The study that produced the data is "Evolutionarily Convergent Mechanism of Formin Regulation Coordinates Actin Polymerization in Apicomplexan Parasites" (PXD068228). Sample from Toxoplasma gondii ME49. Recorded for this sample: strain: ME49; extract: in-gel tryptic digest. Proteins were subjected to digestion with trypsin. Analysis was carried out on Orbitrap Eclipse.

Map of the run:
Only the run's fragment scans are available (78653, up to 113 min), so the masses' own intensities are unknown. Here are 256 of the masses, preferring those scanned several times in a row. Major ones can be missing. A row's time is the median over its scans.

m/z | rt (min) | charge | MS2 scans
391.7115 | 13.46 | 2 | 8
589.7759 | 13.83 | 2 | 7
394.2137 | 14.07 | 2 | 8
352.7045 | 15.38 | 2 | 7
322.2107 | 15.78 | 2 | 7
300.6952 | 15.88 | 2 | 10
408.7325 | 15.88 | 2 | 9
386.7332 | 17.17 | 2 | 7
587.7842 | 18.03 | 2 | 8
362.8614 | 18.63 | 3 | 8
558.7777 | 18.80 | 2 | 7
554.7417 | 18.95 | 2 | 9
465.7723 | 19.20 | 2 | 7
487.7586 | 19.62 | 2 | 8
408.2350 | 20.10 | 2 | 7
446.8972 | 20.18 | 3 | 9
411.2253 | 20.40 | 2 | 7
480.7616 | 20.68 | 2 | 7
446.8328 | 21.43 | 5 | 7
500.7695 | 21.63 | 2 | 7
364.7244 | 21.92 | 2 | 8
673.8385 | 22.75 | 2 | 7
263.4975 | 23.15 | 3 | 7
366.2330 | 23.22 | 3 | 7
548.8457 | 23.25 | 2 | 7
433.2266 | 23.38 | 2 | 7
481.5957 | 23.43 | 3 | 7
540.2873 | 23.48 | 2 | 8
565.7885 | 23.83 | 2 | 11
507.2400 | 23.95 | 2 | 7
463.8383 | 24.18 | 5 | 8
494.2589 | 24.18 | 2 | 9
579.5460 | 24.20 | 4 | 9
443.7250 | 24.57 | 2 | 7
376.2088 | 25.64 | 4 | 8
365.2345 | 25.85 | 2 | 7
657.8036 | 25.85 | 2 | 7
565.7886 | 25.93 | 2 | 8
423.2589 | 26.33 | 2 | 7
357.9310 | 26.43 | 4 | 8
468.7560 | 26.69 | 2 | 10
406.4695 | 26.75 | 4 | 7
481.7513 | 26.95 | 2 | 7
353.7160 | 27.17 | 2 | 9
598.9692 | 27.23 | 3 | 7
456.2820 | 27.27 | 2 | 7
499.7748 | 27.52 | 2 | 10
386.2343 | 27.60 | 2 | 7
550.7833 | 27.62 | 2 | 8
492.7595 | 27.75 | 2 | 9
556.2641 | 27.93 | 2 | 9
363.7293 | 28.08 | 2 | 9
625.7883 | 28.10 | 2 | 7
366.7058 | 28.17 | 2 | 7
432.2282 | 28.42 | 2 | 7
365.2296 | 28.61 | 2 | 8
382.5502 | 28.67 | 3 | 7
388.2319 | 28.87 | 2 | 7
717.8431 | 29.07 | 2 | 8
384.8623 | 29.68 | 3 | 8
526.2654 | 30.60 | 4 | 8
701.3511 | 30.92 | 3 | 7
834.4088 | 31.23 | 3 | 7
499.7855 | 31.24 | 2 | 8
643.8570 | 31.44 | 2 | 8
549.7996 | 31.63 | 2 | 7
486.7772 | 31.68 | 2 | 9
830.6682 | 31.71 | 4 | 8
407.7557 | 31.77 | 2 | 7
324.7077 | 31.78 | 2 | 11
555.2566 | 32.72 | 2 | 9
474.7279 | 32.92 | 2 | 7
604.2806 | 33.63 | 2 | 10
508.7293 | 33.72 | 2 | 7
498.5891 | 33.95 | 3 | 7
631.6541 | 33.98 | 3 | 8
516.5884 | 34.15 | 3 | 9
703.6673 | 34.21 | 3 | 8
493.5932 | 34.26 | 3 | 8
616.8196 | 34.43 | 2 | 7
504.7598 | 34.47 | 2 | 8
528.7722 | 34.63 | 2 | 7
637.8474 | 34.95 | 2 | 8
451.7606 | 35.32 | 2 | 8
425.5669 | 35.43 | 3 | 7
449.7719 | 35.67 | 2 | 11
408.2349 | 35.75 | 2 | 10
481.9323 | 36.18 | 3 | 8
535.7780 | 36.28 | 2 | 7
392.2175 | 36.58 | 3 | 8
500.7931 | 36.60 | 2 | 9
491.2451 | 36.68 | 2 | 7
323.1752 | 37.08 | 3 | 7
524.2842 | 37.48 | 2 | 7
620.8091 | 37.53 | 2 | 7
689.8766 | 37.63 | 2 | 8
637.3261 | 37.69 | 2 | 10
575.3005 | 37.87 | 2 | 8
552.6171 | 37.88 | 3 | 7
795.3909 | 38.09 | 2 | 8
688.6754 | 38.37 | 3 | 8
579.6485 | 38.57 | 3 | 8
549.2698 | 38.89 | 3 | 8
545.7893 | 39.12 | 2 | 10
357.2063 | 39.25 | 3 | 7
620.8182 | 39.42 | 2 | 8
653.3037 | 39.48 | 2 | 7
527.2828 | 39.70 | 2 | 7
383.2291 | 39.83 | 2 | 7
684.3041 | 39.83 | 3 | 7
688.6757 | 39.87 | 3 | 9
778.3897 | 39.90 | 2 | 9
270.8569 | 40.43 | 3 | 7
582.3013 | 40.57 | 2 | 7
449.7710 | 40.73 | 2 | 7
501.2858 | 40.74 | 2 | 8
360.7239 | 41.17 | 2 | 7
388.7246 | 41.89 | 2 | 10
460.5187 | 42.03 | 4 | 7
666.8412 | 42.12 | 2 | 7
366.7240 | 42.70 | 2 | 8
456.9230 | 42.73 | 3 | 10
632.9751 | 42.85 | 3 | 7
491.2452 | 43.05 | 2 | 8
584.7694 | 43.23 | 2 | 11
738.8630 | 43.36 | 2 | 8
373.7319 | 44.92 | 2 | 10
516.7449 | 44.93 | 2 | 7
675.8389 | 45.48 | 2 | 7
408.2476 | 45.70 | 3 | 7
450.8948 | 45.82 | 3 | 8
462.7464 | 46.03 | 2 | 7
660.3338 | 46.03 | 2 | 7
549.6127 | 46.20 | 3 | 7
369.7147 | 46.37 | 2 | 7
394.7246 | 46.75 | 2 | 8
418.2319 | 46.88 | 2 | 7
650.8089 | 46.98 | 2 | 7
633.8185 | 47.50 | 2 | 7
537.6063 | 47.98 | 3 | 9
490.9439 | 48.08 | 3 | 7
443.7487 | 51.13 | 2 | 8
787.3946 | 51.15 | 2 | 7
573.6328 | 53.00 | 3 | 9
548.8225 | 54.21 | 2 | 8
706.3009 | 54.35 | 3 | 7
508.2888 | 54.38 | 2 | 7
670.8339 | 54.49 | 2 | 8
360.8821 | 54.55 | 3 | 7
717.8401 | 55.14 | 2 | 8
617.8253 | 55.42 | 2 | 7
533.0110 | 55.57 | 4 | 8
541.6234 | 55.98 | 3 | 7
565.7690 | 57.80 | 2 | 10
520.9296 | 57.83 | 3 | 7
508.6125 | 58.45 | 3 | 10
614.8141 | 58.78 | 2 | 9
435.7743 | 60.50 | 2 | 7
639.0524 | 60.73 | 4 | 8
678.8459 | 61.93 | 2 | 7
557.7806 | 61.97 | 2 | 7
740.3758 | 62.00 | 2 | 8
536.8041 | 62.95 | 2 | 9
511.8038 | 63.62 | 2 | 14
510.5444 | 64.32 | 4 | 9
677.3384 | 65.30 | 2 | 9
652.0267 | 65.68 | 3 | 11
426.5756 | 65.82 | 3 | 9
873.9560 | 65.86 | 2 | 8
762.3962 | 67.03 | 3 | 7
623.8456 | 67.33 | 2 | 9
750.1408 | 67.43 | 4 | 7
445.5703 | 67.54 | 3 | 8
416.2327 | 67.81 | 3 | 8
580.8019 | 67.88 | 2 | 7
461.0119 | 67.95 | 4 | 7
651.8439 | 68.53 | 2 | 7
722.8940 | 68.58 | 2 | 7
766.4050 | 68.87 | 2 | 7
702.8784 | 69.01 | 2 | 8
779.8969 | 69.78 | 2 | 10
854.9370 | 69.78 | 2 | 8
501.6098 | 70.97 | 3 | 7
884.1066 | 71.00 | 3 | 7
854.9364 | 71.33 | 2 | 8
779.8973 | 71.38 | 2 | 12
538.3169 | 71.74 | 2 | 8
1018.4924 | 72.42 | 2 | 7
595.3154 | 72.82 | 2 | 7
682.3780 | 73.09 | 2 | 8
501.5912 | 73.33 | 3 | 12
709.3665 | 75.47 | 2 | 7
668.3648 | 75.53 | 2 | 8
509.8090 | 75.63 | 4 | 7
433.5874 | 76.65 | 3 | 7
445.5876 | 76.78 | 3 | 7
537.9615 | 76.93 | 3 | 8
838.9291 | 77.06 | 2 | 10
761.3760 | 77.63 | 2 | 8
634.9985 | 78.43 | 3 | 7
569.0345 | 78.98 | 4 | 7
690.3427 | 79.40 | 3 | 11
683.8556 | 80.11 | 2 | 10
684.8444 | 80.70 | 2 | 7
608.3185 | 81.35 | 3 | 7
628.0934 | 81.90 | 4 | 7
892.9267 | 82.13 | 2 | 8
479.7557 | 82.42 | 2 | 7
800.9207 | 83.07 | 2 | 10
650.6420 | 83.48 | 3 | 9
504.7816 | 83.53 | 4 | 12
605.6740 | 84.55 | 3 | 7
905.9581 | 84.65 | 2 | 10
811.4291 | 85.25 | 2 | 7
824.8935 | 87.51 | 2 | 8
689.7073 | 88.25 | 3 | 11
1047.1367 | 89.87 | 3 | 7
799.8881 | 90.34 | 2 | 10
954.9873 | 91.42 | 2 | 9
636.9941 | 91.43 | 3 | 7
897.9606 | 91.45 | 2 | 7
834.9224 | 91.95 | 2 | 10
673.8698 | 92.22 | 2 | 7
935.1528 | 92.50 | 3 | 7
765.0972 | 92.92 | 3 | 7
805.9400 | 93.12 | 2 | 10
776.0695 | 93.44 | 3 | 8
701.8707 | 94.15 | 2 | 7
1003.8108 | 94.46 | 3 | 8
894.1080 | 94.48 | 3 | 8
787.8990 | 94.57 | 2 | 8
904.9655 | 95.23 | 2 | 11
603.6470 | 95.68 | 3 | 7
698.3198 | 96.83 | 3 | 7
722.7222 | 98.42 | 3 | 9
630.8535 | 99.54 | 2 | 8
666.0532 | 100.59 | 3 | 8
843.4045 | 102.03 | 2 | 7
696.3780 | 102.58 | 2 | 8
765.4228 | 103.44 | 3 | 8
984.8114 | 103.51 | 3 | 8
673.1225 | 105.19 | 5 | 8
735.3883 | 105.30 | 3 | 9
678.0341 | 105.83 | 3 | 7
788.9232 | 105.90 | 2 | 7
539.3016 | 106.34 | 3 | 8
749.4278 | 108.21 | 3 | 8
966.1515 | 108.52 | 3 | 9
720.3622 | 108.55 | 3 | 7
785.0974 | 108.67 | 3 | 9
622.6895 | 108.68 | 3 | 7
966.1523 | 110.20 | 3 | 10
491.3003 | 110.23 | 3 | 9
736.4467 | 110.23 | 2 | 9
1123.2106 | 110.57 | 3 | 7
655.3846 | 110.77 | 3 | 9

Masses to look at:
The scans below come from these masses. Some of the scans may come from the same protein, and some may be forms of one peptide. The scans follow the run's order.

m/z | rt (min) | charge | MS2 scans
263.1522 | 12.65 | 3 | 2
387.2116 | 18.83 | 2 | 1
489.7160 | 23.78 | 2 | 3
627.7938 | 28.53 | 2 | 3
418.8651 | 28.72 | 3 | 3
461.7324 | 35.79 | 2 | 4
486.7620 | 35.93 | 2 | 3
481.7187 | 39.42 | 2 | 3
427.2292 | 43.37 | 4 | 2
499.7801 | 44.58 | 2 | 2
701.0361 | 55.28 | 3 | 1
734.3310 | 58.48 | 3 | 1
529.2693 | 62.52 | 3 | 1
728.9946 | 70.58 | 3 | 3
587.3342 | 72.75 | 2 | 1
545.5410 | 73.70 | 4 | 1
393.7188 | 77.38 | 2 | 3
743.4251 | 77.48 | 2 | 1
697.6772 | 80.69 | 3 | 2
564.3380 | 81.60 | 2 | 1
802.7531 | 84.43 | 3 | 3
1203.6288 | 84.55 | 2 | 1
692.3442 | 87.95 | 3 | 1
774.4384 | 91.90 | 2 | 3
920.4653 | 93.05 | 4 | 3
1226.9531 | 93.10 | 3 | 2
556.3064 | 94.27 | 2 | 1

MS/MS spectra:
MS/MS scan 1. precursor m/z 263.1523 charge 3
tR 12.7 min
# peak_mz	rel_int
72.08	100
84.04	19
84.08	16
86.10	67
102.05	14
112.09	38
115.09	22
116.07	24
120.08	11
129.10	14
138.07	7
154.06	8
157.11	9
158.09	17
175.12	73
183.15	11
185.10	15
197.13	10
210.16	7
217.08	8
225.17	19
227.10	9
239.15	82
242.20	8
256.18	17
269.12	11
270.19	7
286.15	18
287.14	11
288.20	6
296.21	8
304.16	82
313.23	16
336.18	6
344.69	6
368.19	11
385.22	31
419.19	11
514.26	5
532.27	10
Fragment matches: y1 +R = 175.12, y2 +I = 288.20, b3 +SAQ = 287.14, y1-H2O = 157.11, y1-NH3 = 158.09, y2-H2O = 270.19, y3-NH3 = 385.22, b3-H2O = 269.12, b4-H2O = 368.19, Imm-V = 72.08, Imm-Q-NH3 = 84.04, Imm-L/I = 86.10, Imm-R-NH3 = 112.09
Leading candidate: SAQVNIR
Assignment confidence: possible
Close rivals: n/a
Source protein: Uncharacterized protein (TGME49_210210, S8G8U3), if the peptide is right

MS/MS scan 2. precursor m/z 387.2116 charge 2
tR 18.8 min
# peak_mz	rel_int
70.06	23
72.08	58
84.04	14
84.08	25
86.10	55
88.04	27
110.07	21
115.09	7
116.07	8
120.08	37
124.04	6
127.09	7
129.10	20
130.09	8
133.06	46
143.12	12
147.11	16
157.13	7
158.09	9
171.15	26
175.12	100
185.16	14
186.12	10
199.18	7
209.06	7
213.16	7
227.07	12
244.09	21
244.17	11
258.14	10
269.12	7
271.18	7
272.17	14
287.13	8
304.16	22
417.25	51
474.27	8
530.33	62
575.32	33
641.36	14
Fragment matches: y1 +R = 175.12, y2 +E = 304.16, y3 +L = 417.25, y4 +L = 530.33, b3 +GGE = 244.09, y1-NH3 = 158.09, y2-NH3 = 287.13, y5-H2O = 641.36, Imm-E-H2O = 84.04, Imm-L/I = 86.10
Leading candidate: GGELLER
Assignment confidence: probable
Close rivals: n/a
Source protein: non-specific serine/threonine protein kinase (CDPK6, S8EQY1)

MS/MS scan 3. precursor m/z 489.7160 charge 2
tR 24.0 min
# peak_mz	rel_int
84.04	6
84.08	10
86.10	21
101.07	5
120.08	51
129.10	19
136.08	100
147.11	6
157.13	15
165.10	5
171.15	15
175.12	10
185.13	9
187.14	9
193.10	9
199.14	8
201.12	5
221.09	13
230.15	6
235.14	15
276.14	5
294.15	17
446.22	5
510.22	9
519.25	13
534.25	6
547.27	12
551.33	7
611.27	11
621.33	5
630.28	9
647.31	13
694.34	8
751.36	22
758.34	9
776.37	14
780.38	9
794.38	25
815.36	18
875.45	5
Fragment matches: y1 +K = 147.11, y2 +M[+15.9949] = 294.15, y4 +TD = 510.22, y5 +T = 611.27, y6 +F = 758.34, y7 +G = 815.36, b2 +YG = 221.09, y1-H2O = 129.10, y2-CH4SO = 230.15, y2-H2O = 276.14, y4-CH4SO = 446.22, y5-CH4SO = 547.27, y6-CH4SO = 694.34, y7-CH4SO = 751.36, a2 = 193.10, Imm-K-NH3 = 84.08, Imm-F = 120.08, Imm-Y = 136.08
Leading candidate: YGFTTDM[+15.9949]K
Assignment confidence: confident
Close rivals: n/a
Source protein: 2-oxoglutarate dehydrogenase, mitochondrial (TGME49_244200, S8F732)

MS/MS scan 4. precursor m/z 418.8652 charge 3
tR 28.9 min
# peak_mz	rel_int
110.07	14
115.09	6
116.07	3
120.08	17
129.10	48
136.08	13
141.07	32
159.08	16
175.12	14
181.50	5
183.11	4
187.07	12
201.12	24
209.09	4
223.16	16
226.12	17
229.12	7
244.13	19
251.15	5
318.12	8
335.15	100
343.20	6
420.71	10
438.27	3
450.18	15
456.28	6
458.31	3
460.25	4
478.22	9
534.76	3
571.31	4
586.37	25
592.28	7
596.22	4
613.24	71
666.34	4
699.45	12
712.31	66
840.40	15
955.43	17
Fragment matches: y1 +R = 175.12, y2 +C[+57.0215] = 335.15, y3 +D = 450.18, y4 +Y = 613.24, y5 +V = 712.31, y6 +K = 840.40, y6(2+) = 420.71, y7 +D = 955.43, y7(2+) = 478.22, y8(2+) +L = 534.76, y9(2+) +D = 592.28, b2 +AD = 187.07, y2-NH3 = 318.12, y4-NH3 = 596.22, a2 = 159.08, internal DL-CO = 201.12, internal DL = 229.12, internal DK = 244.13, internal DKV = 343.20, internal LDKV = 456.28, Imm-Y = 136.08
Leading candidate: ADLDKVYDC[+57.0215]R
Assignment confidence: confident
Close rivals: n/a
Source protein: 2-oxoglutarate dehydrogenase, mitochondrial (TGME49_244200, S8F732)

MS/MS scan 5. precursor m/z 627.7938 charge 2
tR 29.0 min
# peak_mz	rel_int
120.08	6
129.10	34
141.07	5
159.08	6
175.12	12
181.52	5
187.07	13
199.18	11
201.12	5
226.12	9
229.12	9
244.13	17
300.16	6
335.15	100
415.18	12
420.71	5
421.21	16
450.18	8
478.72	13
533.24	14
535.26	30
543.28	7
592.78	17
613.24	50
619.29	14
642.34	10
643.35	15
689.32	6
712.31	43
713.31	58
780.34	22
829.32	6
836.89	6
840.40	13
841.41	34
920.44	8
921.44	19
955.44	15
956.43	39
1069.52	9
The same neutral mass as scan 4, at another charge and at about the same time. The peaks in common include scan 4's y1, y2, y3, y4, y5, y6, y6(2+) and y7.
Fragment matches: y1 +R = 175.12, y2 +C[+57.0215] = 335.15, y3 +D = 450.18, y4 +Y = 613.24, y5 +V = 712.31, y6 +K = 840.40, y6(2+) = 420.71, y7 +D = 955.44, b2 +AD = 187.07, b3 +L = 300.16, b4 +D = 415.18, b5 +K = 543.28, b6 +V = 642.34, b8 +YD = 920.44, a2 = 159.08, internal DL-CO = 201.12, internal DL = 229.12, internal DK = 244.13
Leading candidate: ADLDKVYDC[+57.0215]R
Assignment confidence: confident
Close rivals: n/a
Source protein: 2-oxoglutarate dehydrogenase, mitochondrial (TGME49_244200, S8F732)

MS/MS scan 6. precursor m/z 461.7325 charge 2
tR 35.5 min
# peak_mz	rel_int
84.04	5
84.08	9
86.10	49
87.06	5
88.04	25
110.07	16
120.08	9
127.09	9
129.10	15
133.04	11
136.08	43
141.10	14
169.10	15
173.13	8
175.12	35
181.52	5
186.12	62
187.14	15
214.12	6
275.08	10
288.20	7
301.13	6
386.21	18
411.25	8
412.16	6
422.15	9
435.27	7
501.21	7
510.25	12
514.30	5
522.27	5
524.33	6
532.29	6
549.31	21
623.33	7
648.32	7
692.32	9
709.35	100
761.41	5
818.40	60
Fragment matches: y1 +R = 175.12, y2 +I = 288.20, y3 +F = 435.27, y4 +N = 549.31, y5 +C[+57.0215] = 709.35, b2 +NV = 214.12, y4-NH3 = 532.29, y5-NH3 = 692.32, a1 = 87.06, a2 = 186.12, internal C[+57.0215]N = 275.08, internal C[+57.0215]NF = 422.15, Imm-L/I = 86.10, Imm-F = 120.08, Imm-C(cam) = 133.04
Leading candidate: NVC[+57.0215]NFIR
Assignment confidence: confident
Close rivals: n/a
Source protein: 2-oxoglutarate dehydrogenase, mitochondrial (TGME49_244200, S8F732)

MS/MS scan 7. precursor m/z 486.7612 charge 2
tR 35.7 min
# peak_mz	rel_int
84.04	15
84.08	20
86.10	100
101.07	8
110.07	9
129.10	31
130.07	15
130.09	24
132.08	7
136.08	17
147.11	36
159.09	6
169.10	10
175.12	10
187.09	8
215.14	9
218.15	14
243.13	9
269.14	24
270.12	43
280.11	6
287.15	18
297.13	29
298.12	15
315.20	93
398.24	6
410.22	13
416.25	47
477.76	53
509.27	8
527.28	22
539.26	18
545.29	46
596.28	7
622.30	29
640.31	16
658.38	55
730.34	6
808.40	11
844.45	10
Fragment matches: y1 +K = 147.11, y2 +A = 218.15, y3 +P = 315.20, y4 +T = 416.25, y5 +E = 545.29, y6 +I = 658.38, y7 +W = 844.45, y1-H2O = 129.10, y1-NH3 = 130.09, y4-H2O = 398.24, y5-H2O = 527.28, b2-H2O = 297.13, b2-NH3 = 298.12, b3-H2O = 410.22, b4-H2O = 539.26, b5-H2O = 640.31, b7-H2O = 808.40, a1 = 101.07, a2 = 287.15, parent-H2O(2+) = 477.76, internal PA = 169.10, internal IE-CO = 215.14, internal IE = 243.13, Imm-E-H2O = 84.04, Imm-K-NH3 = 84.08, Imm-L/I = 86.10, Imm-W = 159.09
Leading candidate: QWIETPAK
Assignment confidence: confident
Close rivals: n/a
Source protein: 2-oxoglutarate dehydrogenase, mitochondrial (TGME49_244200, S8F732)

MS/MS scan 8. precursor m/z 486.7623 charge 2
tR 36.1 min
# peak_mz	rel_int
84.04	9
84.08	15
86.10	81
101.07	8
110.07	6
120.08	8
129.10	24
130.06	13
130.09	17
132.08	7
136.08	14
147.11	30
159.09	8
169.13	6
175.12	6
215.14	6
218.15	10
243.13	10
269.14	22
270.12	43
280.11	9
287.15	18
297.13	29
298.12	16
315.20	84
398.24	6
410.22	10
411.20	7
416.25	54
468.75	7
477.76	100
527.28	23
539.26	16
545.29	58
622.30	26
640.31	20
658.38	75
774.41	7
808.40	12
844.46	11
The same precursor as scan 7 and at about the same time. Shared peaks include scan 7's y1, y2, y3, y4, y5, y6 and y7.
Fragment matches: y1 +K = 147.11, y2 +A = 218.15, y3 +P = 315.20, y4 +T = 416.25, y5 +E = 545.29, y6 +I = 658.38, y7 +W = 844.46, y1-H2O = 129.10, y1-NH3 = 130.09, y4-H2O = 398.24, y5-H2O = 527.28, b2-H2O = 297.13, b2-NH3 = 298.12, b3-H2O = 410.22, b3-NH3 = 411.20, b4-H2O = 539.26, b5-H2O = 640.31, b7-H2O = 808.40, a1 = 101.07, a2 = 287.15, parent-H2O(2+) = 477.76, internal IE-CO = 215.14, internal IE = 243.13, Imm-E-H2O = 84.04, Imm-K-NH3 = 84.08, Imm-L/I = 86.10, Imm-W = 159.09
Leading candidate: QWIETPAK
Assignment confidence: confident
Close rivals: n/a
Source protein: 2-oxoglutarate dehydrogenase, mitochondrial (TGME49_244200, S8F732)

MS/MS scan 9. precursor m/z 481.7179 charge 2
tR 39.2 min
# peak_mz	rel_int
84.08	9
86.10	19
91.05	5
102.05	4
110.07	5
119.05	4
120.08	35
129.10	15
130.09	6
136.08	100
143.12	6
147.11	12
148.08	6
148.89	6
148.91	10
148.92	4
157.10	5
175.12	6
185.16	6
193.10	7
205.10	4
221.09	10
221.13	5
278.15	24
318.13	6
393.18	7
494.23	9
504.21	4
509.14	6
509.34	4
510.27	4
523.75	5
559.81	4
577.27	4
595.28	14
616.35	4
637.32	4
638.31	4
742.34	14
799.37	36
Against scan 3, this peptide measures about 16.00 Da lighter. The peaks in common include that scan's b2 and y1. Moved by the same mass: scan 3's y2 to 278.15, y4 to 494.23, y5 to 595.28, y6 to 742.34, y7 to 799.37.
Fragment matches: y1 +K = 147.11, y2 +M = 278.15, y3 +D = 393.18, y4 +T = 494.23, y5 +T = 595.28, y6 +F = 742.34, y7 +G = 799.37, b2 +YG = 221.09, y1-H2O = 129.10, y1-NH3 = 130.09, y5-H2O = 577.27, a2 = 193.10, internal GF = 205.10, internal TTD = 318.13, Imm-K-NH3 = 84.08, Imm-F = 120.08, Imm-Y = 136.08
Leading candidate: YGFTTDMK
Assignment confidence: confident
Close rivals: n/a
Source protein: 2-oxoglutarate dehydrogenase, mitochondrial (TGME49_244200, S8F732)

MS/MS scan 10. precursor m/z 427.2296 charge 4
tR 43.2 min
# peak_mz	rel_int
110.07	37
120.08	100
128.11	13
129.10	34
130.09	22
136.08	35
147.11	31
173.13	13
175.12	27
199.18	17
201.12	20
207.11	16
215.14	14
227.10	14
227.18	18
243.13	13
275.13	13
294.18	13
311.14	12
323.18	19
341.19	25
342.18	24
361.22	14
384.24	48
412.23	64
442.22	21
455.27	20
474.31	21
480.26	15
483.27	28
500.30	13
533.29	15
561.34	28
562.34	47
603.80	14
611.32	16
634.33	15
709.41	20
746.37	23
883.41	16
Fragment matches: y1 +K = 147.11, y2 +F = 294.18, y3 +W = 480.26, y5 +HE = 746.37, y6 +H = 883.41, y6(2+) = 442.22, y11(4+) = 342.18, b3 +RPS = 341.19, b4 +A = 412.23, b5 +A = 483.27, b6 +Q = 611.32, y1-H2O = 129.10, y1-NH3 = 130.09, y9-NH3(2+) = 603.80, b3-H2O = 323.18, a4 = 384.24, a5 = 455.27, internal HH = 275.13, Imm-H = 110.07, Imm-F = 120.08
Leading candidate: RPSAAQVLHHEWFK
Assignment confidence: confident
Close rivals: n/a
Source protein: non-specific serine/threonine protein kinase (CDPK6, S8EQY1)

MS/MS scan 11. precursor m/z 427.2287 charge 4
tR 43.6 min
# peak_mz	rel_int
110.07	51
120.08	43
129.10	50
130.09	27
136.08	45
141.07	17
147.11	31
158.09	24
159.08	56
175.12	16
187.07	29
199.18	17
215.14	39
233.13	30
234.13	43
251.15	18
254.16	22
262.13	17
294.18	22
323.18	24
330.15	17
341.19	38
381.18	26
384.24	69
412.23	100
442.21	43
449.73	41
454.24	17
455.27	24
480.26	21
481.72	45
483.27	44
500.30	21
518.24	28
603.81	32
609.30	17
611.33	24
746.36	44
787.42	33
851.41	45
The same precursor as scan 10 and at about the same time. The peaks in common include that scan's b4, b5, b6, y1, y2, y3, y5 and y6(2+).
Fragment matches: y1 +K = 147.11, y2 +F = 294.18, y3 +W = 480.26, y4 +E = 609.30, y5 +H = 746.36, y6(2+) +H = 442.21, b2 +RP = 254.16, b3 +S = 341.19, b4 +A = 412.23, b5 +A = 483.27, b6 +Q = 611.33, y1-H2O = 129.10, y1-NH3 = 130.09, y9-NH3(2+) = 603.81, b3-H2O = 323.18, b5-H2O(2+) = 233.13, a4 = 384.24, a5 = 455.27, internal SA-H2O = 141.07, internal SA = 159.08, internal LH = 251.15, Imm-H = 110.07, Imm-F = 120.08
Leading candidate: RPSAAQVLHHEWFK
Assignment confidence: confident
Close rivals: n/a
Source protein: non-specific serine/threonine protein kinase (CDPK6, S8EQY1)

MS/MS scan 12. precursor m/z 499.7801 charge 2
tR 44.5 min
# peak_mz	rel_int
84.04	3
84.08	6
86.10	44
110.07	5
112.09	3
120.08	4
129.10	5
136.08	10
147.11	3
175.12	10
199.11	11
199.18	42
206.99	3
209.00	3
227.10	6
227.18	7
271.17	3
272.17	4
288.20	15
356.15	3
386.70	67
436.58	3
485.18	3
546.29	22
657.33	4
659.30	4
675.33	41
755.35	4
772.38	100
Fragment matches: y1 +R = 175.12, y2 +L = 288.20, y4 +EE = 546.29, y5 +E = 675.33, y6 +P = 772.38, y6(2+) = 386.70, b2 +LI = 227.18, y2-NH3 = 271.17, y5-H2O = 657.33, y6-NH3 = 755.35, a2 = 199.18, internal PE-CO = 199.11, internal PE = 227.10, internal PEE = 356.15, Imm-E-H2O = 84.04, Imm-L/I = 86.10, Imm-R-NH3 = 112.09
Leading candidate: LIPEEELR
Assignment confidence: confident
Close rivals: n/a
Source protein: non-specific serine/threonine protein kinase (CDPK6, S8EQY1)

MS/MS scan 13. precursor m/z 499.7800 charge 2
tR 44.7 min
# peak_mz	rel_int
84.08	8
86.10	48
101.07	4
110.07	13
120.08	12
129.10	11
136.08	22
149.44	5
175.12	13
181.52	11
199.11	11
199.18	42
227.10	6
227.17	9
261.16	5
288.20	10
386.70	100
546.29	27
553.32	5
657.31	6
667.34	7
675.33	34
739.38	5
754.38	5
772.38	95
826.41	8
Same precursor as scan 12 and at about the same time. The peaks in common include scan 12's b2, y1, y2, y4, y5, y6 and y6(2+).
Fragment matches: y1 +R = 175.12, y2 +L = 288.20, y4 +EE = 546.29, y5 +E = 675.33, y6 +P = 772.38, y6(2+) = 386.70, b2 +LI = 227.17, a2 = 199.18, internal PE-CO = 199.11, internal PE = 227.10, Imm-L/I = 86.10
Leading candidate: LIPEEELR
Assignment confidence: confident
Close rivals: n/a
Source protein: non-specific serine/threonine protein kinase (CDPK6, S8EQY1)

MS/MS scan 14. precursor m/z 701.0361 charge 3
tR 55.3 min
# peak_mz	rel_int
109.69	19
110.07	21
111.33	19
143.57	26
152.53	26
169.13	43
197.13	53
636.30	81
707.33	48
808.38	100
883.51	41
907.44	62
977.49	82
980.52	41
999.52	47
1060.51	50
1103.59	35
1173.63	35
Fragment matches: y6 = 636.30, y7 +A = 707.33, y8 +T = 808.38, y9 +V = 907.44, y11 +PV = 1103.59, b10-H2O = 980.52, internal PV-CO = 169.13, internal PV = 197.13
Leading candidate: GRLPLSASESPVVTAASSSER
Assignment confidence: probable
Close rivals: n/a
Source protein: non-specific serine/threonine protein kinase (CDPK6, S8EQY1)

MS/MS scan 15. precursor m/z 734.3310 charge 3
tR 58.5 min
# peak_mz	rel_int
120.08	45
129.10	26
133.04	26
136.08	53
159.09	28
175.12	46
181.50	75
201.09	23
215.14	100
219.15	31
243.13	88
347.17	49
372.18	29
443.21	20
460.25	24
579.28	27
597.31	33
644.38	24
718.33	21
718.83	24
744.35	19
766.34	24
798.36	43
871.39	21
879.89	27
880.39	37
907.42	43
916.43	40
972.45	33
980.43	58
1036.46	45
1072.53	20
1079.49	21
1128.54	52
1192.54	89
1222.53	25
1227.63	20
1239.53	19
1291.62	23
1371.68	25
Fragment matches: y1 +R = 175.12, y3 +GD = 347.17, y4 +I = 460.25, y5 +H = 597.31, y6 +M[+15.9949] = 744.35, y7 +Y = 907.42, y8 +E = 1036.46, y10 +GV = 1192.54, y11 +V = 1291.62, y13(2+) +GS = 718.33, y14(2+) +C[+57.0215] = 798.36, y15(2+) +Y = 879.89, b2 +LE = 243.13, b3 +E = 372.18, b4 +A = 443.21, y8-CH4SO = 972.45, y10-CH4SO = 1128.54, y15-NH3(2+) = 871.39, a2 = 215.14, internal EA = 201.09, Imm-C(cam) = 133.04, Imm-Y = 136.08, y13(2+)+i = 718.83, y15(2+)+i = 880.39
Leading candidate: LEEAYC[+57.0215]GSVGVEYM[+15.9949]HIGDR
Assignment confidence: probable
Close rivals: n/a
Source protein: 2-oxoglutarate dehydrogenase, mitochondrial (TGME49_244200, S8F732)

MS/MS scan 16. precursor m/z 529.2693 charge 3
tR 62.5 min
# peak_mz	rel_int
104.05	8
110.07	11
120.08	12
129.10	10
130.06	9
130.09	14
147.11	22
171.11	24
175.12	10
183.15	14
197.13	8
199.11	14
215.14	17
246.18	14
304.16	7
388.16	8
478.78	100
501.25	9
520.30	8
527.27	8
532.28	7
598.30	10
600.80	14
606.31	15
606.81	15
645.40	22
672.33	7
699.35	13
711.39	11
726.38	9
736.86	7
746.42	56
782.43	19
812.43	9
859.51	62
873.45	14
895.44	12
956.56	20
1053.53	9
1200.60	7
Fragment matches: y1 +R = 175.12, y2 +E = 304.16, y4 +VE = 532.28, y9 = 1053.53, y9(2+) = 527.27, y10 +F = 1200.60, y10(2+) = 600.80, y14(2+) = 736.86, b2 +LG = 171.11, y13-H2O(2+) = 699.35, Imm-H = 110.07, Imm-F = 120.08
Leading candidate: LGSGAFGDVHLVEER
Assignment confidence: confident
Close rivals: n/a
Source protein: non-specific serine/threonine protein kinase (CDPK6, S8EQY1)

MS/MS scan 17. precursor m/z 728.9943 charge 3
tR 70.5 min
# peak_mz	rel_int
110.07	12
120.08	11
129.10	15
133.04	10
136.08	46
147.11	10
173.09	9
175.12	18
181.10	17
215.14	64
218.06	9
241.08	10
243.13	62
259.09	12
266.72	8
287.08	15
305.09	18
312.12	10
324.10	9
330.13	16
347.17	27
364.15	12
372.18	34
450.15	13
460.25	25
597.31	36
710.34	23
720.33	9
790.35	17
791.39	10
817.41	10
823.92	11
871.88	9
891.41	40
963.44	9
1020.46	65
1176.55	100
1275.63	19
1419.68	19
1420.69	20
Against scan 15, this peptide measures about 16.01 Da lighter. Recurring here: that scan's b2, b3, y1, y3, y4 and y5. Moved by the same mass, divided by the ion's charge: that scan's y7 to 891.41, y8 to 1020.46, y10 to 1176.55, y13(2+) to 710.34, y14(2+) to 790.35.
Fragment matches: y1 +R = 175.12, y3 +GD = 347.17, y4 +I = 460.25, y5 +H = 597.31, y7 +YM = 891.41, y8 +E = 1020.46, y10 +GV = 1176.55, y13 +GSV = 1419.68, y13(2+) = 710.34, y14(2+) +C[+57.0215] = 790.35, b2 +LE = 243.13, b3 +E = 372.18, a2 = 215.14, internal C[+57.0215]G = 218.06, internal EE-H2O = 241.08, internal EE = 259.09, internal C[+57.0215]GS-H2O = 287.08, internal C[+57.0215]GS = 305.09, internal EEA-H2O = 312.12, internal YC[+57.0215] = 324.10, internal EEA = 330.13, internal EAY = 364.15, Imm-H = 110.07, Imm-C(cam) = 133.04, Imm-Y = 136.08, y13+i = 1420.69
Leading candidate: LEEAYC[+57.0215]GSVGVEYMHIGDR
Assignment confidence: confident
Close rivals: n/a
Source protein: 2-oxoglutarate dehydrogenase, mitochondrial (TGME49_244200, S8F732)

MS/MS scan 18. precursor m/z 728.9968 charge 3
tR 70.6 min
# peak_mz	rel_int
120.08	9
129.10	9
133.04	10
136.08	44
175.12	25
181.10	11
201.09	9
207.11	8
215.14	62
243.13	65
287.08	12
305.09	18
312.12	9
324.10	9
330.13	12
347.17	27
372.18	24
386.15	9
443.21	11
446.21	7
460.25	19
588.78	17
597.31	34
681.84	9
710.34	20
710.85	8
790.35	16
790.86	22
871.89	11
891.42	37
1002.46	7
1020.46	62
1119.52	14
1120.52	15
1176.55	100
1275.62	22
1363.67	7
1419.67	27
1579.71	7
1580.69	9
The same precursor as scan 17 and at about the same time. Shared peaks include scan 17's y4, y5, y7, y8, y10, y13, y13(2+) and y14(2+).
Fragment matches: y1 +R = 175.12, y3 +GD = 347.17, y4 +I = 460.25, y5 +H = 597.31, y7 +YM = 891.42, y7(2+) = 446.21, y8 +E = 1020.46, y9 +V = 1119.52, y10 +G = 1176.55, y10(2+) = 588.78, y11 +V = 1275.62, y12(2+) +S = 681.84, y13 +G = 1419.67, y13(2+) = 710.34, y14 +C[+57.0215] = 1579.71, y14(2+) = 790.35, y15(2+) +Y = 871.89, b2 +LE = 243.13, b3 +E = 372.18, b4 +A = 443.21, y8-H2O = 1002.46, a2 = 215.14, internal EA = 201.09, internal C[+57.0215]GS-H2O = 287.08, internal C[+57.0215]GS = 305.09, internal EEA-H2O = 312.12, internal YC[+57.0215] = 324.10, internal EEA = 330.13, Imm-C(cam) = 133.04, Imm-Y = 136.08, y14(2+)+i = 790.86, y9+i = 1120.52
Leading candidate: LEEAYC[+57.0215]GSVGVEYMHIGDR
Assignment confidence: confident
Close rivals: n/a
Source protein: 2-oxoglutarate dehydrogenase, mitochondrial (TGME49_244200, S8F732)

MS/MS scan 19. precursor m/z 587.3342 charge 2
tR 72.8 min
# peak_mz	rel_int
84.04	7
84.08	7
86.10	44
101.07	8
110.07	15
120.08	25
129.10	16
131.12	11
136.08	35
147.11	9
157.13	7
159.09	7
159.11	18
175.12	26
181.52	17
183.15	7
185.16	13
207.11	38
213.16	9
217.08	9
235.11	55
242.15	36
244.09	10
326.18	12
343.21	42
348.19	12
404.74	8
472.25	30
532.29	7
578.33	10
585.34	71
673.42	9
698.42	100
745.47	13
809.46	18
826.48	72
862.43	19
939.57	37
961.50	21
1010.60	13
Fragment matches: y1 +R = 175.12, y3 +PA = 343.21, y4 +E = 472.25, y5 +L = 585.34, y6 +L = 698.42, y7 +Q = 826.48, y8 +L = 939.57, y9 +A = 1010.60, b2 +YA = 235.11, b3 +L = 348.19, y3-NH3 = 326.18, y7-NH3 = 809.46, y7-H2O(2+) = 404.74, a2 = 207.11, parent-H2O(2+) = 578.33, internal LQ = 242.15, Imm-E-H2O = 84.04, Imm-L/I = 86.10, Imm-Q = 101.07, Imm-Y = 136.08
Leading candidate: YALQLLEPAR
Assignment confidence: confident
Close rivals: n/a
Source protein: RuvB-like helicase (TGME49_219590, A0A125YW15)

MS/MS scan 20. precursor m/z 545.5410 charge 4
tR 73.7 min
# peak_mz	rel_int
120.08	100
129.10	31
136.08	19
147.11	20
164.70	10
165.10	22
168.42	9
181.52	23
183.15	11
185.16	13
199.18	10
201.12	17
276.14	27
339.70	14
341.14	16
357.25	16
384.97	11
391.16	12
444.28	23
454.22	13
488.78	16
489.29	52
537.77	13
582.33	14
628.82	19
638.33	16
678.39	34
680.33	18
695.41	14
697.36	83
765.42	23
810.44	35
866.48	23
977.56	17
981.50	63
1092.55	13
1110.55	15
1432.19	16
Fragment matches: y1 +K = 147.11, y3 +PI = 357.25, y4 +S = 444.28, y6 +PH = 678.39, y6(2+) = 339.70, y7 +S = 765.42, y8 +T = 866.48, y9 +D = 981.50, y11(2+) +FQ = 628.82, b6 = 697.36, b7 +I = 810.44, y1-H2O = 129.10, b6-NH3 = 680.33, a2 = 201.12, internal FQ = 276.14, internal PEN = 341.14, internal FQD = 391.16, Imm-F = 120.08
Leading candidate: DLKPENILFQDTSPHSPIK
Assignment confidence: confident
Close rivals: n/a
Source protein: non-specific serine/threonine protein kinase (CDPK6, S8EQY1)

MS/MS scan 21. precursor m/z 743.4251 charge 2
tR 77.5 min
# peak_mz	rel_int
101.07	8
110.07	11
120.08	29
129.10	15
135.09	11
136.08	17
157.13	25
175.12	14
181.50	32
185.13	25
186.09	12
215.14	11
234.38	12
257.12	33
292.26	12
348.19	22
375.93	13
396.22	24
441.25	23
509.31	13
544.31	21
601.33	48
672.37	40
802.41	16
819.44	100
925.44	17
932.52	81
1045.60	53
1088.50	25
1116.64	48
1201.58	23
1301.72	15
Fragment matches: y4 = 348.19, y6 +PV = 544.31, y7 +G = 601.33, y8 +A = 672.37, y9 +F = 819.44, y10 +L = 932.52, y11 +L = 1045.60, y12 +A = 1116.64, y14 +GQ = 1301.72, b2 +LA = 185.13, b5 +GQA = 441.25, y1-H2O = 129.10, y9-NH3 = 802.41, a2 = 157.13, internal GQ = 186.09, internal AGQ = 257.12, Imm-Q = 101.07, Imm-F = 120.08
Leading candidate: LAGQALLFAGPVGSGK
Assignment confidence: confident
Close rivals: n/a
Source protein: RuvB-like helicase (TGME49_219590, A0A125YW15)

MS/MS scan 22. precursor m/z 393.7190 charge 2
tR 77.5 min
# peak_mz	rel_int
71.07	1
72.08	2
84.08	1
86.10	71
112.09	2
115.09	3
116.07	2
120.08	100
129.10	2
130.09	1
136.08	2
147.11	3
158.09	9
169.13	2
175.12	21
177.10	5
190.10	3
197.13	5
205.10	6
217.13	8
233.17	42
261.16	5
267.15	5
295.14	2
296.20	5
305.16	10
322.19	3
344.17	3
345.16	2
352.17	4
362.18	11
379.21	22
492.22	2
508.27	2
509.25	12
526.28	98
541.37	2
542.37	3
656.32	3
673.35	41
Fragment matches: no ion series assigned
Leading candidate: unassigned

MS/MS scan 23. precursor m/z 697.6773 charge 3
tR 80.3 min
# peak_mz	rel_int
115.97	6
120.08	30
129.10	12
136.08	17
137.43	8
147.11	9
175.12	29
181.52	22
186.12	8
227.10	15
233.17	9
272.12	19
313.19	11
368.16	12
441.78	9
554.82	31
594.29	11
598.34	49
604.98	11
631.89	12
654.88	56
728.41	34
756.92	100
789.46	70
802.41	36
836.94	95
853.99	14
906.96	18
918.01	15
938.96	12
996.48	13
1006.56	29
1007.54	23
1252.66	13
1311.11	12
Fragment matches: y1 +R = 175.12, y9(2+) = 554.82, y10(2+) +S = 598.34, y11(2+) +L = 654.88, y12(2+) +F = 728.41, y13(2+) +G = 756.92, y14(2+) +C[+57.0215] = 836.94, y16(2+) +GM[+15.9949] = 938.96, y17(2+) +D = 996.48, b3 +VDG = 272.12, y16-CH4SO(2+) = 906.96, internal PE = 227.10, Imm-F = 120.08
Leading candidate: VDGM[+15.9949]C[+57.0215]GFLSPEFPPRPLR
Assignment confidence: confident
Close rivals: n/a
Source protein: 2-oxoglutarate dehydrogenase, mitochondrial (TGME49_244200, S8F732)

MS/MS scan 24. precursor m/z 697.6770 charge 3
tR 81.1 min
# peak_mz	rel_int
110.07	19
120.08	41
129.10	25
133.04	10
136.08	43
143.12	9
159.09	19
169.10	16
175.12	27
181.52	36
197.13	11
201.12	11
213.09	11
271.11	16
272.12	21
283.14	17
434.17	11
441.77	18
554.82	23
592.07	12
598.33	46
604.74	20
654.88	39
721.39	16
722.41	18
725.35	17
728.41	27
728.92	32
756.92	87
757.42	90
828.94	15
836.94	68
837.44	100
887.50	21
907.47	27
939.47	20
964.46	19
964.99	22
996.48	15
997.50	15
The same precursor as scan 23. Shared peaks include scan 23's y1, y9(2+), y10(2+), y11(2+), y12(2+), y13(2+), y14(2+) and y17(2+).
Fragment matches: y1 +R = 175.12, y7(2+) = 441.77, y9(2+) +PE = 554.82, y10(2+) +S = 598.33, y11(2+) +L = 654.88, y12(2+) +F = 728.41, y13(2+) +G = 756.92, y14(2+) +C[+57.0215] = 836.94, y17(2+) +DGM[+15.9949] = 996.48, b3 +VDG = 272.12, Imm-F = 120.08, Imm-C(cam) = 133.04, y12(2+)+i = 728.92, y13(2+)+i = 757.42, y14(2+)+i = 837.44
Leading candidate: VDGM[+15.9949]C[+57.0215]GFLSPEFPPRPLR
Assignment confidence: confident
Close rivals: n/a
Source protein: 2-oxoglutarate dehydrogenase, mitochondrial (TGME49_244200, S8F732)

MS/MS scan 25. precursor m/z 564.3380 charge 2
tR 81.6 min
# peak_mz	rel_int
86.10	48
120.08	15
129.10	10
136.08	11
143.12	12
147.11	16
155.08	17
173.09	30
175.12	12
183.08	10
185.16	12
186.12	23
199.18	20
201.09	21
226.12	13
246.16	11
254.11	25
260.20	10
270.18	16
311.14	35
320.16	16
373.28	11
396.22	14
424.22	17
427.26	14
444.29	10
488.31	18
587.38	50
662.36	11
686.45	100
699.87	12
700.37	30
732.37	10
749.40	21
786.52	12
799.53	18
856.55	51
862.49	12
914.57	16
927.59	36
Fragment matches: y1 +K = 147.11, y2 +I = 260.20, y3 +L = 373.28, y4 +D = 488.31, y5 +V = 587.38, y6 +V = 686.45, y7 +L = 799.53, y8 +G = 856.55, y9 +A = 927.59, b2 +EA = 201.09, y1-H2O = 129.10, b2-H2O = 183.08, b3-H2O = 254.11, b4-H2O = 311.14, b5-H2O = 424.22, a2 = 173.09, internal GLV = 270.18, internal LVVD = 427.26, Imm-L/I = 86.10
Leading candidate: EAAGLVVDLIK
Assignment confidence: confident
Close rivals: n/a
Source protein: RuvB-like helicase (TGME49_219590, A0A125YW15)

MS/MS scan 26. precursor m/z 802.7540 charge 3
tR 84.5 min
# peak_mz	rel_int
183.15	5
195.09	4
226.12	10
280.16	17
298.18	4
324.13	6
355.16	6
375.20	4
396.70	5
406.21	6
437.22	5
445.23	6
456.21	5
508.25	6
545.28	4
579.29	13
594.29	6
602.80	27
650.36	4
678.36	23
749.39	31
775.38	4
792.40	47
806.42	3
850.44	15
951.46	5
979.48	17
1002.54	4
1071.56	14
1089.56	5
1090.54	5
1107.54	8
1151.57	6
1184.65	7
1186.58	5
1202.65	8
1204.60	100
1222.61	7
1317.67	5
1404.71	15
Fragment matches: y4 = 406.21, y7 +PFV = 749.39, y7(2+) = 375.20, y8 +T = 850.44, y9 +E = 979.48, y10 +Q = 1107.54, y11 +P = 1204.60, y11(2+) = 602.80, y12 +L = 1317.67, y13 +S = 1404.71, b2 +GH = 195.09, b3 +E = 324.13, b4 +I = 437.22, b5 +A = 508.25, b6 +A = 579.29, b7 +V = 678.36, b8 +N = 792.40, b8(2+) = 396.70, b9(2+) +P = 445.23, b10 +L = 1002.54, b11 +S = 1089.56, b12 +L = 1202.65, b13(2+) +P = 650.36, y11-H2O = 1186.58, y11-NH3(2+) = 594.29, b8-NH3 = 775.38, b11-H2O = 1071.56, b12-H2O = 1184.65, internal PQ = 226.12, internal PLS-H2O = 280.16, internal PLS = 298.18, internal PQE = 355.16, internal PQET = 456.21
Leading candidate: GHEIAAVNPLSLPQETPFVSGSR
Assignment confidence: confident
Close rivals: n/a
Source protein: 2-oxoglutarate dehydrogenase, mitochondrial (TGME49_244200, S8F732)

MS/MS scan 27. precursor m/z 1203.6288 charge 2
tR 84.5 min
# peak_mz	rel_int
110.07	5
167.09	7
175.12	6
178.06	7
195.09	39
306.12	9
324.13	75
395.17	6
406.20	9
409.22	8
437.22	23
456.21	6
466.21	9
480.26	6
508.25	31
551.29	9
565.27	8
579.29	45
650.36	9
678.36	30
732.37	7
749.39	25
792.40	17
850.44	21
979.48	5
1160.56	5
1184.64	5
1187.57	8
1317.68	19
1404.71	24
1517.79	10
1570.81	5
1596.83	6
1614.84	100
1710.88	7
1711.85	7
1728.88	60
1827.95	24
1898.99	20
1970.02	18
Same neutral mass as scan 26, at another charge and at about the same time. Recurring here: scan 26's b8, b13(2+), y4, y7, y8, y9, y12 and y13.
Fragment matches: y1 +R = 175.12, y4 +SGS = 406.20, y7 +PFV = 749.39, y8 +T = 850.44, y9 +E = 979.48, y12 +LPQ = 1317.68, y13 +S = 1404.71, y14 +L = 1517.79, y15 +P = 1614.84, y16 +N = 1728.88, y17 +V = 1827.95, y18 +A = 1898.99, y19 +A = 1970.02, b2 +GH = 195.09, b3 +E = 324.13, b4 +I = 437.22, b5 +A = 508.25, b6 +A = 579.29, b7 +V = 678.36, b8 +N = 792.40, b13(2+) = 650.36, y7-NH3 = 732.37, y11-NH3 = 1187.57, y15-H2O = 1596.83, y16-H2O = 1710.88, y16-NH3 = 1711.85, b3-H2O = 306.12, b12-H2O = 1184.64, a2 = 167.09, a4 = 409.22, a5 = 480.26, a6 = 551.29, internal PQET = 456.21, Imm-H = 110.07
Leading candidate: GHEIAAVNPLSLPQETPFVSGSR
Assignment confidence: confident
Close rivals: n/a
Source protein: 2-oxoglutarate dehydrogenase, mitochondrial (TGME49_244200, S8F732)

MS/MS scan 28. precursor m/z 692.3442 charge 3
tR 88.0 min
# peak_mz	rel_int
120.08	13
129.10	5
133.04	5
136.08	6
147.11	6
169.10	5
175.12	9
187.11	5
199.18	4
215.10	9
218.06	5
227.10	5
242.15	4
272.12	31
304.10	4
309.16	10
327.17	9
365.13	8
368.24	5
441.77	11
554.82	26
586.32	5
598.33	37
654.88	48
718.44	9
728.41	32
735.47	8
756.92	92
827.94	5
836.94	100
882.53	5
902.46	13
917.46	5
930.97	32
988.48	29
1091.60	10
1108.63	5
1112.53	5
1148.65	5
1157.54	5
Relative to scan 24, this peptide measures about 16.00 Da lighter. The peaks in common include scan 24's y1, y7(2+), y9(2+), y10(2+), y11(2+), y12(2+), y13(2+) and y14(2+). Shifted by that mass, divided by the ion's charge: scan 24's y17(2+) to 988.48.
Fragment matches: y1 +R = 175.12, y6 = 735.47, y6(2+) = 368.24, y7 +F = 882.53, y7(2+) = 441.77, y9 +PE = 1108.63, y9(2+) = 554.82, y10(2+) +S = 598.33, y11(2+) +L = 654.88, y12(2+) +F = 728.41, y13(2+) +G = 756.92, y14(2+) +C[+57.0215] = 836.94, y15(2+) +M = 902.46, y16(2+) +G = 930.97, y17(2+) +D = 988.48, b2 +VD = 215.10, b3 +G = 272.12, y6-NH3 = 718.44, y9-NH3 = 1091.60, a2 = 187.11, internal C[+57.0215]G = 218.06, internal PE = 227.10, internal DGM = 304.10, internal C[+57.0215]GF = 365.13, Imm-F = 120.08, Imm-C(cam) = 133.04
Leading candidate: VDGMC[+57.0215]GFLSPEFPPRPLR
Assignment confidence: confident
Close rivals: n/a
Source protein: 2-oxoglutarate dehydrogenase, mitochondrial (TGME49_244200, S8F732)

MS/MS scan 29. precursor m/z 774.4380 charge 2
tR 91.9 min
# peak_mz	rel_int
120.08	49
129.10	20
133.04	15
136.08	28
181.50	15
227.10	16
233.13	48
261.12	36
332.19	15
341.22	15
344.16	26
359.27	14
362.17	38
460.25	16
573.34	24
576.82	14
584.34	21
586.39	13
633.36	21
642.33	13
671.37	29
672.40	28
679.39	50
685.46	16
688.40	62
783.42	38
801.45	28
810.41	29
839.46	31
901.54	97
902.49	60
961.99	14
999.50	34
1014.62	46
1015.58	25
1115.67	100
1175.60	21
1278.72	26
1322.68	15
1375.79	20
Fragment matches: y3 +VLK = 359.27, y5 +VQ = 586.39, y6 +V = 685.46, y8 +SE = 901.54, y9 +I = 1014.62, y10 +T = 1115.67, y11 +Y = 1278.72, y12 +P = 1375.79, y12(2+) = 688.40, y1-H2O = 129.10, y12-H2O(2+) = 679.39, internal QVL = 341.22, internal PYT-H2O = 344.16, internal PYT = 362.17, Imm-Y = 136.08
Leading candidate: TAPYTISEVVQVLK
Assignment confidence: confident
Close rivals: n/a
Source protein: RuvB-like helicase (TGME49_219590, A0A125YW15)

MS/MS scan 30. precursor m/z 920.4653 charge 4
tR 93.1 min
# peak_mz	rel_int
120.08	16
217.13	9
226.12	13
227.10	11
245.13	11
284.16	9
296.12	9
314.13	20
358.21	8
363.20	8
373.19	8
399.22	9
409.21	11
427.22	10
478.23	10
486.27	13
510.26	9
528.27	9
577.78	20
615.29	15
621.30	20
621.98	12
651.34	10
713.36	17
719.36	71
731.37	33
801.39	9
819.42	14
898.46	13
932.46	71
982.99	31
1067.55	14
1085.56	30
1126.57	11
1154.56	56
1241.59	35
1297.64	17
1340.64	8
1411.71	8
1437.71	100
Fragment matches: y3 +TSR = 363.20, y4 +D = 478.23, y5 +H = 615.29, y7 +SV = 801.39, y10 +PQQ = 1154.56, y10(2+) = 577.78, y11 +S = 1241.59, y11(2+) = 621.30, y13 +PV = 1437.71, y13(2+) = 719.36, y15(2+) +SL = 819.42, y17(2+) +PE = 932.46, y17(3+) = 621.98, y18(2+) +T = 982.99, y25(2+) = 1297.64, b3 +GAP = 226.12, b4 +F = 373.19, b5 +I = 486.27, b8 +SSA = 731.37, b12 = 1085.56, b8-H2O = 713.36, b12-H2O = 1067.55, internal PF-CO = 217.13, internal PE = 227.10, internal PF = 245.13, internal PVS = 284.16, internal PES-H2O = 296.12, internal PES = 314.13, internal PFI = 358.21, internal VTPE = 427.22, Imm-F = 120.08
Leading candidate: GAPFISSAPGSLPAGASFVTPESLPVSPQQSVHDTSR
Assignment confidence: probable
Close rivals: n/a
Source protein: 2-oxoglutarate dehydrogenase, mitochondrial (TGME49_244200, S8F732)

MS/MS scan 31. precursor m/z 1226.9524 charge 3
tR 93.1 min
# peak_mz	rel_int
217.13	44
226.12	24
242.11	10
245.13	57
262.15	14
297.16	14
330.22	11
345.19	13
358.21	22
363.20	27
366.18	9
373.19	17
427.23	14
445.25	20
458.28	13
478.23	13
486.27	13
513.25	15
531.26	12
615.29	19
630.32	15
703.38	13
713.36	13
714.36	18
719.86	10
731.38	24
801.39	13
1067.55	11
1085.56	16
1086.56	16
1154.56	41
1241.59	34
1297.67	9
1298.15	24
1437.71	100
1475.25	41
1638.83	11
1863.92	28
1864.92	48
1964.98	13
Same neutral mass as scan 30, at another charge and at about the same time. Recurring here: scan 30's b12, y3, y4, y5, y7, y10, y11 and y13.
Fragment matches: y2 +SR = 262.15, y3 +T = 363.20, y4 +D = 478.23, y5 +H = 615.29, y6 +V = 714.36, y7 +S = 801.39, y10 +PQQ = 1154.56, y11 +S = 1241.59, y13 +PV = 1437.71, y17 = 1863.92, y18 +T = 1964.98, y25(2+) = 1297.67, b3 +GAP = 226.12, b4 +F = 373.19, b5 +I = 486.27, b8 +SSA = 731.38, b12 = 1085.56, y2-NH3 = 245.13, y3-H2O = 345.19, b8-H2O = 713.36, b12-H2O = 1067.55, a5 = 458.28, a8 = 703.38, internal PGS = 242.11, internal PAGA = 297.16, internal PFI = 358.21, internal PFIS = 445.25, internal PAGASF = 531.26, b12+i = 1086.56, y17+i = 1864.92
Leading candidate: GAPFISSAPGSLPAGASFVTPESLPVSPQQSVHDTSR
Assignment confidence: probable
Close rivals: n/a
Source protein: 2-oxoglutarate dehydrogenase, mitochondrial (TGME49_244200, S8F732)

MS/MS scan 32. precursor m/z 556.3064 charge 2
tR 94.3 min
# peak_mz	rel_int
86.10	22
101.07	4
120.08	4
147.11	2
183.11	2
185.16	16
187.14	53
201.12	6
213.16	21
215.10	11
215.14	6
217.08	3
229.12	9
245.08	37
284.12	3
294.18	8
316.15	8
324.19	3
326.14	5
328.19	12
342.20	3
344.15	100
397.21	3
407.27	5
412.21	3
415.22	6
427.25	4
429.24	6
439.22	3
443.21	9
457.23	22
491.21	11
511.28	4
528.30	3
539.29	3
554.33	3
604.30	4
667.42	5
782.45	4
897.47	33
Fragment matches: y1 +K = 147.11, y2 +F = 294.18, y3 +I = 407.27, y4 +F = 554.33, y5 +L = 667.42, y6 +D = 782.45, y7 +D = 897.47, b2 +TI = 215.14, a2 = 187.14, internal IDD = 344.15, internal IDDL = 457.23, internal DDLF = 491.21, Imm-L/I = 86.10, Imm-F = 120.08
Leading candidate: TIDDLFIFK
Assignment confidence: confident
Close rivals: n/a
Source protein: non-specific serine/threonine protein kinase (CDPK6, S8EQY1)

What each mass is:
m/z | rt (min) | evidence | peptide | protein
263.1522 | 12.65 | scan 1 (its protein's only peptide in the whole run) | SAQVNIR (only a guess) | Uncharacterized protein (S8G8U3), if the peptide is right (rests on one peptide)
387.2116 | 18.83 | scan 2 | GGELLER | CDPK6
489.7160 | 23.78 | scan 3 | YGFTTDM[+15.9949]K | 2-oxoglutarate dehydrogenase, mitochondrial (S8F732)
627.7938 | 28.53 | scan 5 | ADLDKVYDC[+57.0215]R | 2-oxoglutarate dehydrogenase, mitochondrial (S8F732)
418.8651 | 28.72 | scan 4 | ADLDKVYDC[+57.0215]R | 2-oxoglutarate dehydrogenase, mitochondrial (S8F732)
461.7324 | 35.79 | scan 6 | NVC[+57.0215]NFIR | 2-oxoglutarate dehydrogenase, mitochondrial (S8F732)
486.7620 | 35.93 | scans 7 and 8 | QWIETPAK | 2-oxoglutarate dehydrogenase, mitochondrial (S8F732)
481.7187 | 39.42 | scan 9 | YGFTTDMK | 2-oxoglutarate dehydrogenase, mitochondrial (S8F732)
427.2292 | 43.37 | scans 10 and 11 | RPSAAQVLHHEWFK | CDPK6
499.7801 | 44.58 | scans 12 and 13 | LIPEEELR | CDPK6
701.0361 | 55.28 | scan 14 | GRLPLSASESPVVTAASSSER | CDPK6
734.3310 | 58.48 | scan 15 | LEEAYC[+57.0215]GSVGVEYM[+15.9949]HIGDR | 2-oxoglutarate dehydrogenase, mitochondrial (S8F732)
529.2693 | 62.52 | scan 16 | LGSGAFGDVHLVEER | CDPK6
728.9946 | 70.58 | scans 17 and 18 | LEEAYC[+57.0215]GSVGVEYMHIGDR | 2-oxoglutarate dehydrogenase, mitochondrial (S8F732)
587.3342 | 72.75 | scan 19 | YALQLLEPAR | RuvB-like helicase (A0A125YW15)
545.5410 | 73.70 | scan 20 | DLKPENILFQDTSPHSPIK | CDPK6
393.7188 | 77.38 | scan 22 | no label | -
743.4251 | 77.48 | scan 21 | LAGQALLFAGPVGSGK | RuvB-like helicase (A0A125YW15)
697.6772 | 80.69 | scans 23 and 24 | VDGM[+15.9949]C[+57.0215]GFLSPEFPPRPLR | 2-oxoglutarate dehydrogenase, mitochondrial (S8F732)
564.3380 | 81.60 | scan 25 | EAAGLVVDLIK | RuvB-like helicase (A0A125YW15)
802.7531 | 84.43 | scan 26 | GHEIAAVNPLSLPQETPFVSGSR | 2-oxoglutarate dehydrogenase, mitochondrial (S8F732)
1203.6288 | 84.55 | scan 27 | GHEIAAVNPLSLPQETPFVSGSR | 2-oxoglutarate dehydrogenase, mitochondrial (S8F732)
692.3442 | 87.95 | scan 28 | VDGMC[+57.0215]GFLSPEFPPRPLR | 2-oxoglutarate dehydrogenase, mitochondrial (S8F732)
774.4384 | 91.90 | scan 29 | TAPYTISEVVQVLK | RuvB-like helicase (A0A125YW15)
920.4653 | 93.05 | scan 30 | GAPFISSAPGSLPAGASFVTPESLPVSPQQSVHDTSR | 2-oxoglutarate dehydrogenase, mitochondrial (S8F732)
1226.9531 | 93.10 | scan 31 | GAPFISSAPGSLPAGASFVTPESLPVSPQQSVHDTSR | 2-oxoglutarate dehydrogenase, mitochondrial (S8F732)
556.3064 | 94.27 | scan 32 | TIDDLFIFK | CDPK6

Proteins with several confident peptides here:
- Scans 2, 10, 11, 12, 13, 14, 16, 20 and 32: 7 peptides of non-specific serine/threonine protein kinase (CDPK6, S8EQY1). These scans cover residues 726-746, 1032-1040, 1043-1057, 1117-1123, 1162-1180, 1283-1296 and 1444-1451 of its 1477 residues.
- Scans 3, 4, 5, 6, 7, 8, 9, 15, 17, 18, 23, 24, 26, 27, 28, 30 and 31: 8 peptides of 2-oxoglutarate dehydrogenase, mitochondrial (TGME49_244200, S8F732). These scans cover residues 158-194, 206-228, 246-273 and 279-320 of its 1116 residues.
- Scans 19, 21, 25 and 29: 4 peptides of RuvB-like helicase (TGME49_219590, A0A125YW15). These scans cover residues 84-94, 98-113, 399-412 and 441-450 of its 492 residues.